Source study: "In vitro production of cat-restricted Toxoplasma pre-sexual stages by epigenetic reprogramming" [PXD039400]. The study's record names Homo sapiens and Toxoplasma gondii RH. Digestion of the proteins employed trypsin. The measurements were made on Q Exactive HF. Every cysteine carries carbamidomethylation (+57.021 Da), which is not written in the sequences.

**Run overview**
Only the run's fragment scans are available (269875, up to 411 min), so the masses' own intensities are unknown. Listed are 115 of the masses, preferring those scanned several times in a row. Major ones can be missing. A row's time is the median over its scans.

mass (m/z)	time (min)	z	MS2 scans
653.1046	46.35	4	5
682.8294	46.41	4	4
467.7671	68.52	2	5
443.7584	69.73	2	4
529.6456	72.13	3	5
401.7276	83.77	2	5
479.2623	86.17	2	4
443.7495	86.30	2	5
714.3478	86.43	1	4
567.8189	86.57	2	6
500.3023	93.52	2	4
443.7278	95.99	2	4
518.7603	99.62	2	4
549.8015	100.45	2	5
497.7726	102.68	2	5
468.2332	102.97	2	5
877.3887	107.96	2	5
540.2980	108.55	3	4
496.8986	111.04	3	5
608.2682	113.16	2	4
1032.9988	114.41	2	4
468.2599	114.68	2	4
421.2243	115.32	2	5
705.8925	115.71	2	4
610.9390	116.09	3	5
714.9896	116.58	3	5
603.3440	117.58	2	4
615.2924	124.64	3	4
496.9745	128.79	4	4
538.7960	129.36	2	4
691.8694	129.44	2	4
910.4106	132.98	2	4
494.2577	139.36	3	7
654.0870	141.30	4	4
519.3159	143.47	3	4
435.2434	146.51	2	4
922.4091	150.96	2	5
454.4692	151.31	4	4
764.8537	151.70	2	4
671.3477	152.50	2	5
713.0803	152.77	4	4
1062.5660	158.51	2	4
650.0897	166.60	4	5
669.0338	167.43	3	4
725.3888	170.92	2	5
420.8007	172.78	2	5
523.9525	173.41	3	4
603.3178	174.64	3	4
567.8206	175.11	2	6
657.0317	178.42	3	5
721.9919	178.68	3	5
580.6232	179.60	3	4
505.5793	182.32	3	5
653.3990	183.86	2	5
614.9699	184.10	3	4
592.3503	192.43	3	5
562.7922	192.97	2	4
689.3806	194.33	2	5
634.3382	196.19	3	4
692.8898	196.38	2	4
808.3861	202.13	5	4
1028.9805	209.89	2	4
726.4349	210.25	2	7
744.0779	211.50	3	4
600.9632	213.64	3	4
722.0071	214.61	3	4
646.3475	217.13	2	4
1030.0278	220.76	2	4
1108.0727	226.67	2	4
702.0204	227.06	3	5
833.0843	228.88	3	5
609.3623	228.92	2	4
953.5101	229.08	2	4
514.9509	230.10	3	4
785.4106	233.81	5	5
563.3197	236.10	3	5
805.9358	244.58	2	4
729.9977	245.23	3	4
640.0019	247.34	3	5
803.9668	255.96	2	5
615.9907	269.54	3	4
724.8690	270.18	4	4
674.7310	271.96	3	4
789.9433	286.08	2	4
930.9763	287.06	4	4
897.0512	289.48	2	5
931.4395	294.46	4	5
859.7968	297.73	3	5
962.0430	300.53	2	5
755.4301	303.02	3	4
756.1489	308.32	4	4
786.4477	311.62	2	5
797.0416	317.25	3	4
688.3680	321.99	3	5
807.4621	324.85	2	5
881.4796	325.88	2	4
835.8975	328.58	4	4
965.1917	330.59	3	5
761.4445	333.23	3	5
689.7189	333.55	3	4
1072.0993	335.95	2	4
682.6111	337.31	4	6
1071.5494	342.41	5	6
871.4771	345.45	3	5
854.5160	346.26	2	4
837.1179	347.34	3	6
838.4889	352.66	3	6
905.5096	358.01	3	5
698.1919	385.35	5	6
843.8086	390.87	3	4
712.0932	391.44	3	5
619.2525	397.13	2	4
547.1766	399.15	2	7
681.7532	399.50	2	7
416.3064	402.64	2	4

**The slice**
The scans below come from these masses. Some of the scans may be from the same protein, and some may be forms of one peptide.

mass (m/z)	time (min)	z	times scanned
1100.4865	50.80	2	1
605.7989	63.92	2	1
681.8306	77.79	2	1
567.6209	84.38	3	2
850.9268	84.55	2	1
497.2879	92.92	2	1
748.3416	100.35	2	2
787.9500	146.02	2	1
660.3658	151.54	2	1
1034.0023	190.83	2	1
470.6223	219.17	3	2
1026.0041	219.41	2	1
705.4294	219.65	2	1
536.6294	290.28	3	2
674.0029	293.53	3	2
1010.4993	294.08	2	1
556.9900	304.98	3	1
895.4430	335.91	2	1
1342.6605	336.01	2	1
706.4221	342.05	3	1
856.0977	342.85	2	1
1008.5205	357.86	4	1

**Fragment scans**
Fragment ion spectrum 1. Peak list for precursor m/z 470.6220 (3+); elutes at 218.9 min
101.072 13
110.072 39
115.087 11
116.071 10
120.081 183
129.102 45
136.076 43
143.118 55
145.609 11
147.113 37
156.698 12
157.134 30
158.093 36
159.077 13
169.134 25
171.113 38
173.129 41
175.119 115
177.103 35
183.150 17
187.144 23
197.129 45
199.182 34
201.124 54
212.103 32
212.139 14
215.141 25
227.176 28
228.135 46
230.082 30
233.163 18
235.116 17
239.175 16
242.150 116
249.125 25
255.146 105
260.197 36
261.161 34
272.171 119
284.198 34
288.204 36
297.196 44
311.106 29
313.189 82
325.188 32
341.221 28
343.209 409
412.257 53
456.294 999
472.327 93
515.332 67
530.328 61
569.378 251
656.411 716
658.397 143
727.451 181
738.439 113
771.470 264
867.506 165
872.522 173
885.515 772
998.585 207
Assigned peaks: 175.119 is y1 +R, 272.171 is y2 +P, 343.209 is y3 +A, 456.294 is y4 +L, 569.378 is y5 +L, 656.411 is y6 +S, 727.451 is y7 +A, 885.515 is y9 +GT, 242.150 is b3 +GAL, 313.189 is b4 +A, 412.257 is b5 +V, 158.093 is y1-NH3, 255.146 is y2-NH3, 867.506 is y9-H2O, 101.072 is a2, 143.118 is int(AV-CO), 159.077 is int(GT), 171.113 is int(AV), 173.129 is int(SL-CO), 199.182 is int(LL-CO), 201.124 is int(SL), 227.176 is int(LL), 284.198 is int(LAV), 341.221 is int(AVLG)
Candidates:
  GALAVLGTASLLAPR, probability 99%
Source protein: Glutathione s-transferase, n-terminal domain containing protein (BN1205_107480, B9PZA9, Toxoplasma gondii)

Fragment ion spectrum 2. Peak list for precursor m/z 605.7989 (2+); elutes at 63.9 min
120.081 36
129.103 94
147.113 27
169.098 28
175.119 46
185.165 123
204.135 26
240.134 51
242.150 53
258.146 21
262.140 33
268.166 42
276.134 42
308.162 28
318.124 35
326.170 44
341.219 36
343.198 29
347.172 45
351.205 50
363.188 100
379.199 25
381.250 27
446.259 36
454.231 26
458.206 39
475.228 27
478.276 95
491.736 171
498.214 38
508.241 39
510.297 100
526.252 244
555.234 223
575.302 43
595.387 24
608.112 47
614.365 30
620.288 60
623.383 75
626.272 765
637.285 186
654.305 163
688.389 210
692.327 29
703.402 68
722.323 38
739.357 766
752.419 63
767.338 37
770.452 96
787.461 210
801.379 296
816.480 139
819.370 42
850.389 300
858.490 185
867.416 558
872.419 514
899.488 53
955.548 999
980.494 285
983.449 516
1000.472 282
Assigned peaks: 175.119 is y1 +R, 498.214 is y3 +YC, 555.234 is y4 +G, 626.272 is y5 +A, 739.357 is y6 +I, 867.416 is y7 +Q, 980.494 is y8 +L, 318.124 is y2-NH3, 722.323 is y6-NH3, 850.389 is y7-NH3, 326.170 is b3-H2O, 454.231 is b4-H2O, 242.150 is int(IAG), 343.198 is int(TLQ)
Candidates:
  ETLQIAGYCR, probability 99%
Source protein: Glutathione s-transferase, n-terminal domain containing protein (BN1205_107480, B9PZA9, Toxoplasma gondii)

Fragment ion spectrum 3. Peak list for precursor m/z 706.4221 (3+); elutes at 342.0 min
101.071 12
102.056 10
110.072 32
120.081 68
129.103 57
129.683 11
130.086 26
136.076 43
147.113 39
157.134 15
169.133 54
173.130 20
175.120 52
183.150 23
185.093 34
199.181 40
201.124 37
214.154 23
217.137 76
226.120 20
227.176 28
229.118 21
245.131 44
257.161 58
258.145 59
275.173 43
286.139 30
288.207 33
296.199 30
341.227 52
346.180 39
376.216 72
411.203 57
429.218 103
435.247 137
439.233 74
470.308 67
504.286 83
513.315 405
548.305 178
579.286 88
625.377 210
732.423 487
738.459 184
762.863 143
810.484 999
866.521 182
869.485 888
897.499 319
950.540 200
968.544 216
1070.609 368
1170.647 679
Assigned peaks: 175.120 is y1 +R, 513.315 is y4 +PLQ, 257.161 is y4^2+, 810.484 is y7 +PSI, 227.176 is b2 +LL, 738.459 is b7, 504.286 is y9-H2O^2+, 199.181 is a2, 101.071 is Q immonium, 120.081 is F immonium
Candidates:
  LLPPLFGLLQQSPSIPLQR, probability 90%
Source protein: PX domain-containing protein (TGRH88_068560, A0A7J6K1R6, Toxoplasma gondii)

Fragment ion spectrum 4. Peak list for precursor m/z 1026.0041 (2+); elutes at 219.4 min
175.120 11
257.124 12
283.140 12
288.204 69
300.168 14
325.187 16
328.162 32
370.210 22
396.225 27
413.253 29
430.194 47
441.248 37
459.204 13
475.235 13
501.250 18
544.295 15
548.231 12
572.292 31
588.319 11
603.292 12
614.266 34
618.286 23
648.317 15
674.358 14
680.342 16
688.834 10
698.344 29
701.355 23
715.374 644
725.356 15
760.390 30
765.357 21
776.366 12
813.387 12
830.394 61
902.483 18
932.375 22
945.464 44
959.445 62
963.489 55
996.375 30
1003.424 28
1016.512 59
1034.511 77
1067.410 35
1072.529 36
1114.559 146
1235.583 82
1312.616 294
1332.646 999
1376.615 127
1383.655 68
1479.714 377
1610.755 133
Assigned peaks: 175.120 is y1 +R, 288.204 is y2 +I, 715.374 is y6, 830.394 is y7 +D, 959.445 is y8 +E, 1072.529 is y9 +L, 1235.583 is y10 +Y, 1332.646 is y11 +P, 1479.714 is y12 +F, 1610.755 is y13 +M, 257.124 is b4, 328.162 is b5 +A, 441.248 is b6 +L, 572.292 is b7 +M, 698.344 is y6-NH3, 300.168 is a5, 413.253 is a6, 544.295 is a7
Candidates:
  AAGGALMFPYLEDPNTDIR, probability 99%
Source protein: Glutathione s-transferase, n-terminal domain containing protein (BN1205_107480, B9PZA9, Toxoplasma gondii)

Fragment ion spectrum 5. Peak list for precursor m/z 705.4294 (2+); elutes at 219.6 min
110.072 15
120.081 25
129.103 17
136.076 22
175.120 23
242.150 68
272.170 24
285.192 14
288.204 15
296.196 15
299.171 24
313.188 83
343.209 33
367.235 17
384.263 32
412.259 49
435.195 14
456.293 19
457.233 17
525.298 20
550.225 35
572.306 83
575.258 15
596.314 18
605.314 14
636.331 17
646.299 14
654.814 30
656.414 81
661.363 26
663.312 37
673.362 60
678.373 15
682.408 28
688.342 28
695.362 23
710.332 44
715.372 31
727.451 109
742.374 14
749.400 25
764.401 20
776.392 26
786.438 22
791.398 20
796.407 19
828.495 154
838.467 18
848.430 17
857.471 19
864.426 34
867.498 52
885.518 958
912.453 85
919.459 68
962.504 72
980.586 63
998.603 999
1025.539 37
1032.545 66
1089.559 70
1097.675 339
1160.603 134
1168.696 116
Same neutral mass as scan 1, at another charge. Shared peaks include that scan's b5, y1, y2, y3, y4, y6, y7 and y9.
Assigned peaks: 175.120 is y1 +R, 272.170 is y2 +P, 343.209 is y3 +A, 456.293 is y4 +L, 656.414 is y6 +SL, 727.451 is y7 +A, 828.495 is y8 +T, 885.518 is y9 +G, 998.603 is y10 +L, 1097.675 is y11 +V, 1168.696 is y12 +A, 242.150 is b3 +GAL, 313.188 is b4 +A, 412.259 is b5 +V, 867.498 is y9-H2O, 980.586 is y10-H2O, 285.192 is a4, 384.263 is a5
Candidates:
  GALAVLGTASLLAPR, probability 99%
Source protein: Glutathione s-transferase, n-terminal domain containing protein (BN1205_107480, B9PZA9, Toxoplasma gondii)

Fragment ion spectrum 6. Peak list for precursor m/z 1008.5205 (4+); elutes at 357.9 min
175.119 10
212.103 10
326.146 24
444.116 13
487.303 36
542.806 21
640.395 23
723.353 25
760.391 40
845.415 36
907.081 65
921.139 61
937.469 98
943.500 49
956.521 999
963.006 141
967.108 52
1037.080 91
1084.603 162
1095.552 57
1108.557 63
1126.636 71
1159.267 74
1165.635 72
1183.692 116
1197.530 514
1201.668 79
Assigned peaks: 175.119 is y1 +R, 487.303 is y4 +IQA, 760.391 is y7 +ASD, 956.521 is y9 +PV, 1084.603 is y10 +K, 542.806 is y10^2+, 1183.692 is y11 +V, 845.415 is b23^3+, 1126.636 is y21-H2O^2+, 326.146 is b4-H2O
Candidates:
  GGTQVDTEIEEKDEETKAFEALLSNIVKPVASDIQAR, probability 60%
Source protein: Fibronectin type-III domain-containing protein 3A (FNDC3A, Q9Y2H6, Homo sapiens), if the peptide is right

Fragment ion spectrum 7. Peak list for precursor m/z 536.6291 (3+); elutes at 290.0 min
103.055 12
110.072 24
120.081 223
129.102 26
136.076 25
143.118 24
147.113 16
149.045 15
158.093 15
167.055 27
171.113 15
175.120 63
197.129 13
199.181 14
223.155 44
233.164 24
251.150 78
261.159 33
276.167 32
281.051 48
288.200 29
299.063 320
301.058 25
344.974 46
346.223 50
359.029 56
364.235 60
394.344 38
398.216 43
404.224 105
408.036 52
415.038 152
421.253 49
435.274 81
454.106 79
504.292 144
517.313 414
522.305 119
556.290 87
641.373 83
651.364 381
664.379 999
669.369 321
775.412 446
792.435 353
Assigned peaks: 175.120 is y1 +R, 276.167 is y2 +T, 404.224 is y3 +Q, 517.313 is y4 +L, 664.379 is y5 +F, 792.435 is y6 +Q, 251.150 is b2 +HL, 364.235 is b3 +I, 435.274 is b4 +A, 522.305 is b5 +S, 669.369 is b6 +F, 158.093 is y1-NH3, 775.412 is y6-NH3, 346.223 is b3-H2O, 504.292 is b5-H2O, 651.364 is b6-H2O, 223.155 is a2, 641.373 is a6, 233.164 is int(FL-CO), 261.159 is int(FL), 110.072 is H immonium, 120.081 is F immonium
Candidates:
  HLIASFFQFLQTR, probability 99%
Source protein: Glutathione s-transferase, n-terminal domain containing protein (BN1205_107480, B9PZA9, Toxoplasma gondii)

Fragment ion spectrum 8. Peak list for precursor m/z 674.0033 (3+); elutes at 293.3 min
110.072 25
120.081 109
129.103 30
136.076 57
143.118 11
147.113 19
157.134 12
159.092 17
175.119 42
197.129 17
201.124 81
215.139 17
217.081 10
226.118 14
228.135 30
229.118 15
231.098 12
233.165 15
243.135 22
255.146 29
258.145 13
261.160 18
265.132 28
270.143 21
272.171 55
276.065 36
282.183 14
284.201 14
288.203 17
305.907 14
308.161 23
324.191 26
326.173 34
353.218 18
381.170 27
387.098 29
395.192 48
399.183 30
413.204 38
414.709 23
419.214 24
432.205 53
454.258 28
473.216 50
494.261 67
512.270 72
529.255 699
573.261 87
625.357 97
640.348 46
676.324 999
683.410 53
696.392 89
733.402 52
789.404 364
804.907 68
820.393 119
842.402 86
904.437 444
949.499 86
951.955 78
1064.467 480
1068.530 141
Assigned peaks: 175.119 is y1 +R, 272.171 is y2 +P, 432.205 is y3 +C, 529.255 is y4 +P, 265.132 is y4^2+, 676.324 is y5 +F, 789.404 is y6 +I, 904.437 is y7 +D, 1064.467 is y8 +C, 231.098 is b2 +ET, 255.146 is y2-NH3, 326.173 is b3-H2O, 413.204 is b4-H2O, 512.270 is b5-H2O, 625.357 is b6-H2O, 696.392 is b7-H2O, 197.129 is int(TL-H2O), 201.124 is int(LS), 215.139 is int(TL), 229.118 is int(DI), 233.165 is int(IF-CO), 243.135 is int(LE), 261.160 is int(IF), 276.065 is int(CD), 120.081 is F immonium
Candidates:
  ETLSVLALECDIFPCPR, probability 99%
Source protein: Glutathione s-transferase, n-terminal domain containing protein (BN1205_107480, B9PZA9, Toxoplasma gondii)

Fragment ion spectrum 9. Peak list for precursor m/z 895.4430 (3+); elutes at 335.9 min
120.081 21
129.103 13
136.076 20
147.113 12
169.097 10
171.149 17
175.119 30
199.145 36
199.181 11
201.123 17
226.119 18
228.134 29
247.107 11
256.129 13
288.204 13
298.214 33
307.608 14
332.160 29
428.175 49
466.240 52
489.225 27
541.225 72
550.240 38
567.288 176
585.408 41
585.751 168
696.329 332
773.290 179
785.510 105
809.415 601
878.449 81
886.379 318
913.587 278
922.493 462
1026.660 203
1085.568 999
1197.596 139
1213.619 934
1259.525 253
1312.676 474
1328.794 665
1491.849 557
Assigned peaks: 175.119 is y1 +R, 466.240 is y3 +YQ, 567.288 is y4 +T, 696.329 is y5 +E, 809.415 is y6 +L, 922.493 is y7 +L, 1085.568 is y8 +Y, 1213.619 is y9 +Q, 1312.676 is y10 +V, 428.175 is b4, 773.290 is b7 +DTE, 886.379 is b8 +I, 1259.525 is b13, 228.134 is int(VQ), 136.076 is Y immonium
Candidates:
  DPNTDTEIGSSAAIVQYLLETYQR, probability 99%
Source protein: Glutathione s-transferase, n-terminal domain containing protein (BN1205_107480, B9PZA9, Toxoplasma gondii)
Likely also present: VVVYSNTIQSIIAIIR (2+), giving 199.145 is b2, 288.204 is y2, 298.214 is b3, 585.408 is y5, 913.587 is y8, 1026.660 is y9, 1328.794 is y12, 1491.849 is y13

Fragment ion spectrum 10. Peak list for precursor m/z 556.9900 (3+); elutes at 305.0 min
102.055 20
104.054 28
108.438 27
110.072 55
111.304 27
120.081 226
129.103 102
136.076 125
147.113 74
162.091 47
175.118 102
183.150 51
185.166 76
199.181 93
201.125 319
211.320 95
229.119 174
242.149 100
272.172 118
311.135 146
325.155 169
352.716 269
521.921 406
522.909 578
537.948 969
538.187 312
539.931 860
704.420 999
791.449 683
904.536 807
Assigned peaks: 175.118 is y1 +R, 272.172 is y2 +P, 704.420 is y6, 352.716 is y6^2+, 791.449 is y7 +S, 904.536 is y8 +L, 229.119 is b2 +DL, 201.125 is a2, 110.072 is H immonium, 120.081 is F immonium, 136.076 is Y immonium
Candidates:
  DLLFYLLSPHVVPR, probability 90%
Source protein: PX domain-containing protein (TGRH88_068560, A0A7J6K1R6, Toxoplasma gondii)

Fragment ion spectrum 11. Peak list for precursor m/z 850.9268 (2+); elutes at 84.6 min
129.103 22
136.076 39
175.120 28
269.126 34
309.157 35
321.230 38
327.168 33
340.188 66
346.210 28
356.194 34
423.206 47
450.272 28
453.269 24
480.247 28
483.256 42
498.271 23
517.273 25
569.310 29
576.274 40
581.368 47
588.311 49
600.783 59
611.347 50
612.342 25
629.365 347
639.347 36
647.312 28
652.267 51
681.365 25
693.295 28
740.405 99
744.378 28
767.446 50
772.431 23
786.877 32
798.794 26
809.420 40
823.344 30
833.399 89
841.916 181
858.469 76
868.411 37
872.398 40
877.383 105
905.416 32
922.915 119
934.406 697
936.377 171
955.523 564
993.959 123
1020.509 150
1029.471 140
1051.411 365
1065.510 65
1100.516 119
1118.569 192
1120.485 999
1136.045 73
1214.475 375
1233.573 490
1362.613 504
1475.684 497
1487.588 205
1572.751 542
Assigned peaks: 175.120 is y1 +R, 517.273 is y5, 588.311 is y6 +A, 877.383 is y8 +CE, 934.406 is y9 +G, 1120.485 is y10 +W, 1233.573 is y11 +L, 1362.613 is y12 +E, 1475.684 is y13 +L, 1572.751 is y14 +P, 786.877 is y14^2+, 581.368 is b5, 767.446 is b6 +W, 321.230 is b3-H2O, 450.272 is b4-H2O, 841.916 is p-H2O^2+, 327.168 is int(ASAP), 340.188 is int(PLE), 453.269 is int(PLEL), 639.347 is int(PLELW)
Candidates:
  KPLELWGCEASAPSR, probability 99%
Source protein: Glutathione s-transferase, n-terminal domain containing protein (BN1205_107480, B9PZA9, Toxoplasma gondii)
Likely also present: VFCNMETGETCVYPTQPSVAQK (3+), giving 346.210 is y3, 629.365 is y6, 858.469 is y8, 955.523 is y9

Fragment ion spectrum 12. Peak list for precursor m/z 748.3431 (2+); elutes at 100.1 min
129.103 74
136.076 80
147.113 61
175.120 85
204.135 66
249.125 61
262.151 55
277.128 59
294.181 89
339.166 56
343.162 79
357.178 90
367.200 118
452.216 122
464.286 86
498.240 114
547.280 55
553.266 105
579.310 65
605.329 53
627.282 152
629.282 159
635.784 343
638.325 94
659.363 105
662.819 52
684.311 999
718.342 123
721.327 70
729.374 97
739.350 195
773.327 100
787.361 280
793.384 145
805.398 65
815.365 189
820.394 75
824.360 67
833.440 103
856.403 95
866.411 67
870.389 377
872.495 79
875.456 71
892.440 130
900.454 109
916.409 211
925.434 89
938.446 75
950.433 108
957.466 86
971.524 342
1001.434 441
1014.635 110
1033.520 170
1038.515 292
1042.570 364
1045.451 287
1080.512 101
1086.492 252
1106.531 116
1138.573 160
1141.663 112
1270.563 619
Assigned peaks: 147.113 is y1 +K, 204.135 is y2 +G, 367.200 is y3 +Y, 498.240 is y4 +M, 629.282 is y5 +M, 815.365 is y6 +W, 916.409 is y7 +T, 1045.451 is y8 +E, 1270.563 is y10 +PQ, 635.784 is y10^2+, 684.311 is y11^2+ +P, 129.103 is y1-H2O, 452.216 is int(PPQE), 553.266 is int(PPQET), 773.327 is int(PQETWM), 136.076 is Y immonium
Candidates:
  GAPPQETWMMYGK, probability 99%
Source protein: Glutathione s-transferase, n-terminal domain containing protein (BN1205_107480, B9PZA9, Toxoplasma gondii)

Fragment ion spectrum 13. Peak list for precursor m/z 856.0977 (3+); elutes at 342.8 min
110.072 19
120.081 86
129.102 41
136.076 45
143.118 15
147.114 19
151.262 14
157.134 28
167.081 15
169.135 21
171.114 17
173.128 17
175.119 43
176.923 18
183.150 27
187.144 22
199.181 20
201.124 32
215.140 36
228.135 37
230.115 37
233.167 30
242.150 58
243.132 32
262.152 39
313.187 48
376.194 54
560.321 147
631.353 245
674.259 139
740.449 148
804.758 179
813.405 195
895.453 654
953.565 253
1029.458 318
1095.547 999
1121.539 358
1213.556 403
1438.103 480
Assigned peaks: 175.119 is y1 +R, 262.152 is y2 +S, 376.194 is y3 +N, 560.321 is y5 +AL, 631.353 is y6 +A, 895.453 is y8 +YT, 1095.547 is y10 +EA, 230.115 is b2 +TQ, 674.259 is b6, 1029.458 is b9 +VQQ, 1213.556 is b11 +LA, 215.140 is int(LE-CO), 228.135 is int(VQ), 242.150 is int(QL), 243.132 is int(LE), 313.187 is int(QLA), 136.076 is Y immonium
Candidates:
  TQDEAEVQQLAAALEAYTAALNSR isolated at M+3, probability 90%
Source protein: PX domain-containing protein (TGRH88_068560, A0A7J6K1R6, Toxoplasma gondii)

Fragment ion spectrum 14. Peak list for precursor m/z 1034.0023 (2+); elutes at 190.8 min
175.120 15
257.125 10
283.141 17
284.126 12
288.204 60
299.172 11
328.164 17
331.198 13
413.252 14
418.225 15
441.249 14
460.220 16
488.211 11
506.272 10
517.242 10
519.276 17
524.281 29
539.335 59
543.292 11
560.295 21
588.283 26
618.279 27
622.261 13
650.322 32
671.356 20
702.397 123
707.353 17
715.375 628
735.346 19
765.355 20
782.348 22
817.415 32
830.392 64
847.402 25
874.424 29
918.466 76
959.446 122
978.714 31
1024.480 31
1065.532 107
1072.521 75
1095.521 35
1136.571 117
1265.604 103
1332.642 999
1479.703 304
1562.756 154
Relative to scan 4, the neutral mass is about 16.00 Da heavier. Shared peaks include scan 4's y1, y2, y6, y7, y8, y9, y11 and y12. Moved by the same mass: scan 4's b7 to 588.283.
Assigned peaks: 175.120 is y1 +R, 288.204 is y2 +I, 715.375 is y6, 830.392 is y7 +D, 959.446 is y8 +E, 1072.521 is y9 +L, 1332.642 is y11 +PY, 1479.703 is y12 +F, 257.125 is b4, 328.164 is b5 +A, 441.249 is b6 +L, 588.283 is b7 +M(ox), 735.346 is b8 +F, 1562.756 is y13-CH4SO, 524.281 is b7-CH4SO, 671.356 is b8-CH4SO, 413.252 is a6, 707.353 is a8, 299.172 is int(GGAL), 618.279 is int(PYLED)
Candidates:
  AAGGALM(ox)FPYLEDPNTDIR, probability 99%
Source protein: Glutathione s-transferase, n-terminal domain containing protein (BN1205_107480, B9PZA9, Toxoplasma gondii)

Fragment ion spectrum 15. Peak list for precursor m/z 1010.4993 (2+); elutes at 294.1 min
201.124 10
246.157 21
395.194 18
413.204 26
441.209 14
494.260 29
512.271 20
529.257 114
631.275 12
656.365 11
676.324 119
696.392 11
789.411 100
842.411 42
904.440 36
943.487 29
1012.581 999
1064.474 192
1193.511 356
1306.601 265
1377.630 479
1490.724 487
The same neutral mass as scan 8, in a different charge state. The peaks in common include scan 8's y4, y5, y6, y7 and y8.
Assigned peaks: 529.257 is y4, 676.324 is y5 +F, 789.411 is y6 +I, 904.440 is y7 +D, 1064.474 is y8 +C, 1193.511 is y9 +E, 1306.601 is y10 +L, 1377.630 is y11 +A, 1490.724 is y12 +L, 413.204 is b4-H2O, 512.271 is b5-H2O, 696.392 is b7-H2O, 201.124 is int(LS)
Candidates:
  ETLSVLALECDIFPCPR, probability 99%
Source protein: Glutathione s-transferase, n-terminal domain containing protein (BN1205_107480, B9PZA9, Toxoplasma gondii)

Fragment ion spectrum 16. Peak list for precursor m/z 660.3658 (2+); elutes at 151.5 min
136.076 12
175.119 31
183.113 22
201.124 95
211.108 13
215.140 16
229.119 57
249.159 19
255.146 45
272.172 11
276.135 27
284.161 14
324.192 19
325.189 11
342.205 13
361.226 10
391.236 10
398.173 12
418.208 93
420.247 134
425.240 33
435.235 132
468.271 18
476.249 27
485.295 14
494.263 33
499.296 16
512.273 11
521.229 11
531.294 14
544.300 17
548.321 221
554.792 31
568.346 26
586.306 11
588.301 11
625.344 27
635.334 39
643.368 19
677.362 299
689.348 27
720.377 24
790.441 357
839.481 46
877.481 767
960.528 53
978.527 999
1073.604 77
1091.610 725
Assigned peaks: 175.119 is y1 +R, 435.235 is y3 +PY, 548.321 is y4 +L, 677.362 is y5 +E, 790.441 is y6 +L, 877.481 is y7 +S, 978.527 is y8 +T, 1091.610 is y9 +L, 229.119 is b2 +EV, 342.205 is b3 +L, 643.368 is b6 +TSL, 418.208 is y3-NH3, 531.294 is y4-NH3, 1073.604 is y9-H2O, 211.108 is b2-H2O, 324.192 is b3-H2O, 425.240 is b4-H2O, 512.273 is b5-H2O, 201.124 is a2, 215.140 is int(LT), 136.076 is Y immonium
Candidates:
  EVLTSLELPYR, probability 95%
Source protein: Glutathione s-transferase, n-terminal domain containing protein (BN1205_107480, B9PZA9, Toxoplasma gondii)

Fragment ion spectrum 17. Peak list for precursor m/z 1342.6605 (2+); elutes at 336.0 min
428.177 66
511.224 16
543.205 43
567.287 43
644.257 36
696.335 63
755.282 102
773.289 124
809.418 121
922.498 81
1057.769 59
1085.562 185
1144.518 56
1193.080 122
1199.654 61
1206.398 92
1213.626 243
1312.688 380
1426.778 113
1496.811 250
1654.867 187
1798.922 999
Same neutral mass as scan 9, in a different charge state and at about the same time. Recurring here: scan 9's b7, y4, y5, y6, y7, y8, y9 and y10.
Assigned peaks: 567.287 is y4, 696.335 is y5 +E, 809.418 is y6 +L, 922.498 is y7 +L, 1085.562 is y8 +Y, 1213.626 is y9 +Q, 1312.688 is y10 +V, 1496.811 is y12 +AI, 1654.867 is y14 +SA, 1798.922 is y16 +GS, 428.177 is b4, 543.205 is b5 +D, 644.257 is b6 +T, 773.289 is b7 +E, 755.282 is b7-H2O
Candidates:
  DPNTDTEIGSSAAIVQYLLETYQR, probability 99%
Source protein: Glutathione s-transferase, n-terminal domain containing protein (BN1205_107480, B9PZA9, Toxoplasma gondii)

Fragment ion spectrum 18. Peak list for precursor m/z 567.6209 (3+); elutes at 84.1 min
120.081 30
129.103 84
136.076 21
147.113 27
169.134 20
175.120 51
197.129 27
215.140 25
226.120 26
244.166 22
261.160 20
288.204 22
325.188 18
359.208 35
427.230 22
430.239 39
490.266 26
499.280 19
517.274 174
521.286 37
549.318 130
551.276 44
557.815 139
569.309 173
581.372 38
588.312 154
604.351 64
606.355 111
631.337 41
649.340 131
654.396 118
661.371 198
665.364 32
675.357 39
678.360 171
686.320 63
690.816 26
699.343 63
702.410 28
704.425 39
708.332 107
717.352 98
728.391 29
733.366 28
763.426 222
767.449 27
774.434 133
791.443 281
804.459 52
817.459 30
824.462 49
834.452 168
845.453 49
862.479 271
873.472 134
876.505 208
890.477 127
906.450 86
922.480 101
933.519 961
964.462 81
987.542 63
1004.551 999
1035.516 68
Same neutral mass as scan 11, in a different charge state and at about the same time. The peaks in common include that scan's b5, b6, y1, y5 and y6.
Assigned peaks: 175.120 is y1 +R, 359.208 is y3 +PS, 430.239 is y4 +A, 517.274 is y5 +S, 588.312 is y6 +A, 717.352 is y7 +E, 581.372 is b5, 767.449 is b6 +W, 824.462 is b7 +G, 699.343 is y7-H2O
Candidates:
  KPLELWGCEASAPSR, probability 90%
Source protein: Glutathione s-transferase, n-terminal domain containing protein (BN1205_107480, B9PZA9, Toxoplasma gondii)

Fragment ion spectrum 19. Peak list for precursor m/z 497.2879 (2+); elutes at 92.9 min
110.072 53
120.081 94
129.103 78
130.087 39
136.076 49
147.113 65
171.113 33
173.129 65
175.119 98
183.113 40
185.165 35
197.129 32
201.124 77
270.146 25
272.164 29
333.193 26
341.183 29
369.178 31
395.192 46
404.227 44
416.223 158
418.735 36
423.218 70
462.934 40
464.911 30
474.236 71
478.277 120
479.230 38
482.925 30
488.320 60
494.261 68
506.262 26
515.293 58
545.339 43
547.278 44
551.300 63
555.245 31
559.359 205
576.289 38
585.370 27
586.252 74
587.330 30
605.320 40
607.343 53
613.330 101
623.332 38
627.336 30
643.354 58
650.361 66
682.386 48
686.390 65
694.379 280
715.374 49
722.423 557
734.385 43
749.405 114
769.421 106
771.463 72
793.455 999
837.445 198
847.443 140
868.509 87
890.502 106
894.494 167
Assigned peaks: 147.113 is y1 +K, 494.261 is y4 +AFE, 607.343 is y5 +L, 694.379 is y6 +S, 793.455 is y7 +V, 894.494 is y8 +T, 201.124 is b2 +VT, 129.103 is y1-H2O, 130.087 is y1-NH3, 183.113 is b2-H2O, 173.129 is a2, 120.081 is F immonium
Candidates:
  VTVSLAFEK, probability 99%
Source protein: Transmembrane amino acid transporter protein (BN1205_067040, B9Q7Y3, Toxoplasma gondii)
Likely also present: FGFQVPGSR (2+), giving 175.119 is y1, 416.223 is y4, 515.293 is y5, 643.354 is y6, 847.443 is y8

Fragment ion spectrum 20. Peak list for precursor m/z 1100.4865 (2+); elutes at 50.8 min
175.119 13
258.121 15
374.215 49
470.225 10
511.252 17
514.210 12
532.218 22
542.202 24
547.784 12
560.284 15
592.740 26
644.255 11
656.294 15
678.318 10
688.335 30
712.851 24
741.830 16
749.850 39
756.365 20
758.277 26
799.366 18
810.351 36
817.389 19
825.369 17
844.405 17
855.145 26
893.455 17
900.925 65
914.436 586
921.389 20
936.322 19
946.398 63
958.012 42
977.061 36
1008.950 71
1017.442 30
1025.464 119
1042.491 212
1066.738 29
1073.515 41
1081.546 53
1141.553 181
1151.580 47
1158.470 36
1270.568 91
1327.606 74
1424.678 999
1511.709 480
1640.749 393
Assigned peaks: 175.119 is y1 +R, 374.215 is y4 +AGA, 560.284 is y6 +AD, 688.335 is y7 +Q, 817.389 is y8 +E, 914.436 is y9 +P, 1042.491 is y10 +Q, 1141.553 is y11 +V, 1327.606 is y13 +GE, 1424.678 is y14 +P, 712.851 is y14^2+, 1511.709 is y15 +S, 756.365 is y15^2+, 1640.749 is y16 +E, 1158.470 is b12, 799.366 is y8-H2O, 1025.464 is y10-NH3, 542.202 is b6-H2O, 758.277 is b8-H2O, 511.252 is int(PGEVQ)
Candidates:
  GCGEGVESPGEVQPEQADAGAR, probability 99%
Source protein: Transmembrane amino acid transporter protein (BN1205_067040, B9Q7Y3, Toxoplasma gondii)

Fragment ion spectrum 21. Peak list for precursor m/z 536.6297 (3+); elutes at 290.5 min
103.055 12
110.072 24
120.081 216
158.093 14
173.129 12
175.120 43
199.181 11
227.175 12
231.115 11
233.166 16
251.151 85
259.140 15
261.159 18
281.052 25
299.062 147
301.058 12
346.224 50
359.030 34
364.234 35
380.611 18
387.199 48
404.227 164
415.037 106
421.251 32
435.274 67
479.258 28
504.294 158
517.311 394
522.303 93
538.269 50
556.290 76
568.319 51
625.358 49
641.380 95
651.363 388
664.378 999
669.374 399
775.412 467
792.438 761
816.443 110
Same precursor as scan 7. The peaks in common include scan 7's b4, b5, b6, y1, y3, y4, y5 and y6.
Assigned peaks: 175.120 is y1 +R, 404.227 is y3 +QT, 517.311 is y4 +L, 664.378 is y5 +F, 792.438 is y6 +Q, 251.151 is b2 +HL, 364.234 is b3 +I, 435.274 is b4 +A, 522.303 is b5 +S, 669.374 is b6 +F, 816.443 is b7 +F, 158.093 is y1-NH3, 259.140 is y2-NH3, 387.199 is y3-NH3, 775.412 is y6-NH3, 346.224 is b3-H2O, 504.294 is b5-H2O, 651.363 is b6-H2O, 641.380 is a6, 199.181 is int(LI-CO), 227.175 is int(LI), 233.166 is int(FL-CO), 261.159 is int(FL), 110.072 is H immonium, 120.081 is F immonium
Candidates:
  HLIASFFQFLQTR, probability 99%
Source protein: Glutathione s-transferase, n-terminal domain containing protein (BN1205_107480, B9PZA9, Toxoplasma gondii)

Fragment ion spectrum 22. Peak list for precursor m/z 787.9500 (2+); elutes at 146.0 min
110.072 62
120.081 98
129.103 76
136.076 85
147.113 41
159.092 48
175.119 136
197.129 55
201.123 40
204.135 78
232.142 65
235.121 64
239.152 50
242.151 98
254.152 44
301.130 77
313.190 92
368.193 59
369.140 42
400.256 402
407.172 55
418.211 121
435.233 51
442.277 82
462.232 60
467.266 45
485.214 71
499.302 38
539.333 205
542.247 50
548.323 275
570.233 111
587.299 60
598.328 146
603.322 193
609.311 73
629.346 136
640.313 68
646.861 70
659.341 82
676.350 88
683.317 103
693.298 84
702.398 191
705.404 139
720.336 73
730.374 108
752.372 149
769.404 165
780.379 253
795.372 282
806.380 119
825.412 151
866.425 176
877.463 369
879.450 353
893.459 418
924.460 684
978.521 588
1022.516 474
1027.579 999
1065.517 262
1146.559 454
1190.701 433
Compared with scan 16, the neutral mass is about 255.17 Da heavier. The peaks in common include that scan's y1, y3, y4, y7 and y8.
Assigned peaks: 175.119 is y1 +R, 435.233 is y3 +PY, 548.323 is y4 +L, 877.463 is y7 +SLE, 978.521 is y8 +T, 1190.701 is y10 +VL, 1027.579 is b9, 418.211 is y3-NH3, 659.341 is y5-H2O, 239.152 is b2-NH3, 368.193 is b3-NH3, 467.266 is b4-NH3, 136.076 is Y immonium
Candidates:
  VREVLTSLELPYR, probability 99%
Source protein: Glutathione s-transferase, n-terminal domain containing protein (BN1205_107480, B9PZA9, Toxoplasma gondii)

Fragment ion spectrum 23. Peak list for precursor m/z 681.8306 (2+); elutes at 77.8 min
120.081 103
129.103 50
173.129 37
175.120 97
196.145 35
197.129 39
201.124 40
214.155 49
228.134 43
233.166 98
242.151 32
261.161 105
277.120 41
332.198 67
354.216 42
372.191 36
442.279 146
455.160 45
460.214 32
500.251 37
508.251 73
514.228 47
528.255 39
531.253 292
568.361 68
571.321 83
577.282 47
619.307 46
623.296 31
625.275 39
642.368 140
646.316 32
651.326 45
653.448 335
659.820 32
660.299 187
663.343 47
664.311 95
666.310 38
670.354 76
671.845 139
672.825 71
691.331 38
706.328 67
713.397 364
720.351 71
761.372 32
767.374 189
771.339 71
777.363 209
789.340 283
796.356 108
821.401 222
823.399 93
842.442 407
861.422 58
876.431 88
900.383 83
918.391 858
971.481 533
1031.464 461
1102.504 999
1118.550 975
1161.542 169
Assigned peaks: 175.120 is y1 +R, 531.253 is y5, 660.299 is y6 +E, 789.340 is y7 +E, 918.391 is y8 +E, 1031.464 is y9 +L, 1102.504 is y10 +A, 261.161 is b2 +FL, 332.198 is b3 +A, 514.228 is y5-NH3, 233.166 is a2, 672.825 is p-H2O^2+, 120.081 is F immonium
Candidates:
  FLALEEEPSGDR, probability 99%
Source protein: Transmembrane amino acid transporter protein (BN1205_067040, B9Q7Y3, Toxoplasma gondii)

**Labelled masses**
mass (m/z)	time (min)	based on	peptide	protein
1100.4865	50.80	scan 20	GCGEGVESPGEVQPEQADAGAR	Transmembrane amino acid transporter protein (B9Q7Y3)
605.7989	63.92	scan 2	ETLQIAGYCR	Glutathione s-transferase, n-terminal domain containing protein (B9PZA9)
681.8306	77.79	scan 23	FLALEEEPSGDR	Transmembrane amino acid transporter protein (B9Q7Y3)
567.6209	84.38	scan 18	KPLELWGCEASAPSR	Glutathione s-transferase, n-terminal domain containing protein (B9PZA9)
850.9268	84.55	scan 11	KPLELWGCEASAPSR	Glutathione s-transferase, n-terminal domain containing protein (B9PZA9)
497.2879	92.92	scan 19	VTVSLAFEK	Transmembrane amino acid transporter protein (B9Q7Y3)
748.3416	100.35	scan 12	GAPPQETWMMYGK	Glutathione s-transferase, n-terminal domain containing protein (B9PZA9)
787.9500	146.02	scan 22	VREVLTSLELPYR	Glutathione s-transferase, n-terminal domain containing protein (B9PZA9)
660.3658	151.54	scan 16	EVLTSLELPYR	Glutathione s-transferase, n-terminal domain containing protein (B9PZA9)
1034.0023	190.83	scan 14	AAGGALM(ox)FPYLEDPNTDIR	Glutathione s-transferase, n-terminal domain containing protein (B9PZA9)
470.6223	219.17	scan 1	GALAVLGTASLLAPR	Glutathione s-transferase, n-terminal domain containing protein (B9PZA9)
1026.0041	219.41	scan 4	AAGGALMFPYLEDPNTDIR	Glutathione s-transferase, n-terminal domain containing protein (B9PZA9)
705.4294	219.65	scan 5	GALAVLGTASLLAPR	Glutathione s-transferase, n-terminal domain containing protein (B9PZA9)
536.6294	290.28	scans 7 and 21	HLIASFFQFLQTR	Glutathione s-transferase, n-terminal domain containing protein (B9PZA9)
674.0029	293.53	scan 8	ETLSVLALECDIFPCPR	Glutathione s-transferase, n-terminal domain containing protein (B9PZA9)
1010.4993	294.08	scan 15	ETLSVLALECDIFPCPR	Glutathione s-transferase, n-terminal domain containing protein (B9PZA9)
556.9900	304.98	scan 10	DLLFYLLSPHVVPR	PX domain-containing protein (A0A7J6K1R6)
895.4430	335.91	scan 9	DPNTDTEIGSSAAIVQYLLETYQR	Glutathione s-transferase, n-terminal domain containing protein (B9PZA9)
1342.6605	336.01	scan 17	DPNTDTEIGSSAAIVQYLLETYQR	Glutathione s-transferase, n-terminal domain containing protein (B9PZA9)
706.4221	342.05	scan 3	LLPPLFGLLQQSPSIPLQR	PX domain-containing protein (A0A7J6K1R6)
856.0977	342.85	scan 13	TQDEAEVQQLAAALEAYTAALNSR isolated at M+3	PX domain-containing protein (A0A7J6K1R6)
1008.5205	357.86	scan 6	GGTQVDTEIEEKDEETKAFEALLSNIVKPVASDIQAR (uncertain)	FNDC3A, if the peptide is right

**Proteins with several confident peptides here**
- Scans 1, 2, 4, 5, 7, 8, 9, 11, 12, 14, 15, 16, 17, 18, 21 and 22: 10 peptides of Glutathione s-transferase, n-terminal domain containing protein (BN1205_107480, B9PZA9, Toxoplasma gondii). These scans cover residues 15-29, 33-45, 102-128, 138-156, 218-232, 234-246 and 292-328 of its 333 residues.
- Scans 3, 10 and 13: 3 peptides of PX domain-containing protein (TGRH88_068560, A0A7J6K1R6, Toxoplasma gondii). These scans cover residues 1274-1287, 1593-1611 and 2182-2205 of its 2511 residues.
- Scans 19, 20 and 23: 3 peptides of Transmembrane amino acid transporter protein (BN1205_067040, B9Q7Y3, Toxoplasma gondii). These scans cover residues 450-458, 478-499 and 585-596 of its 726 residues.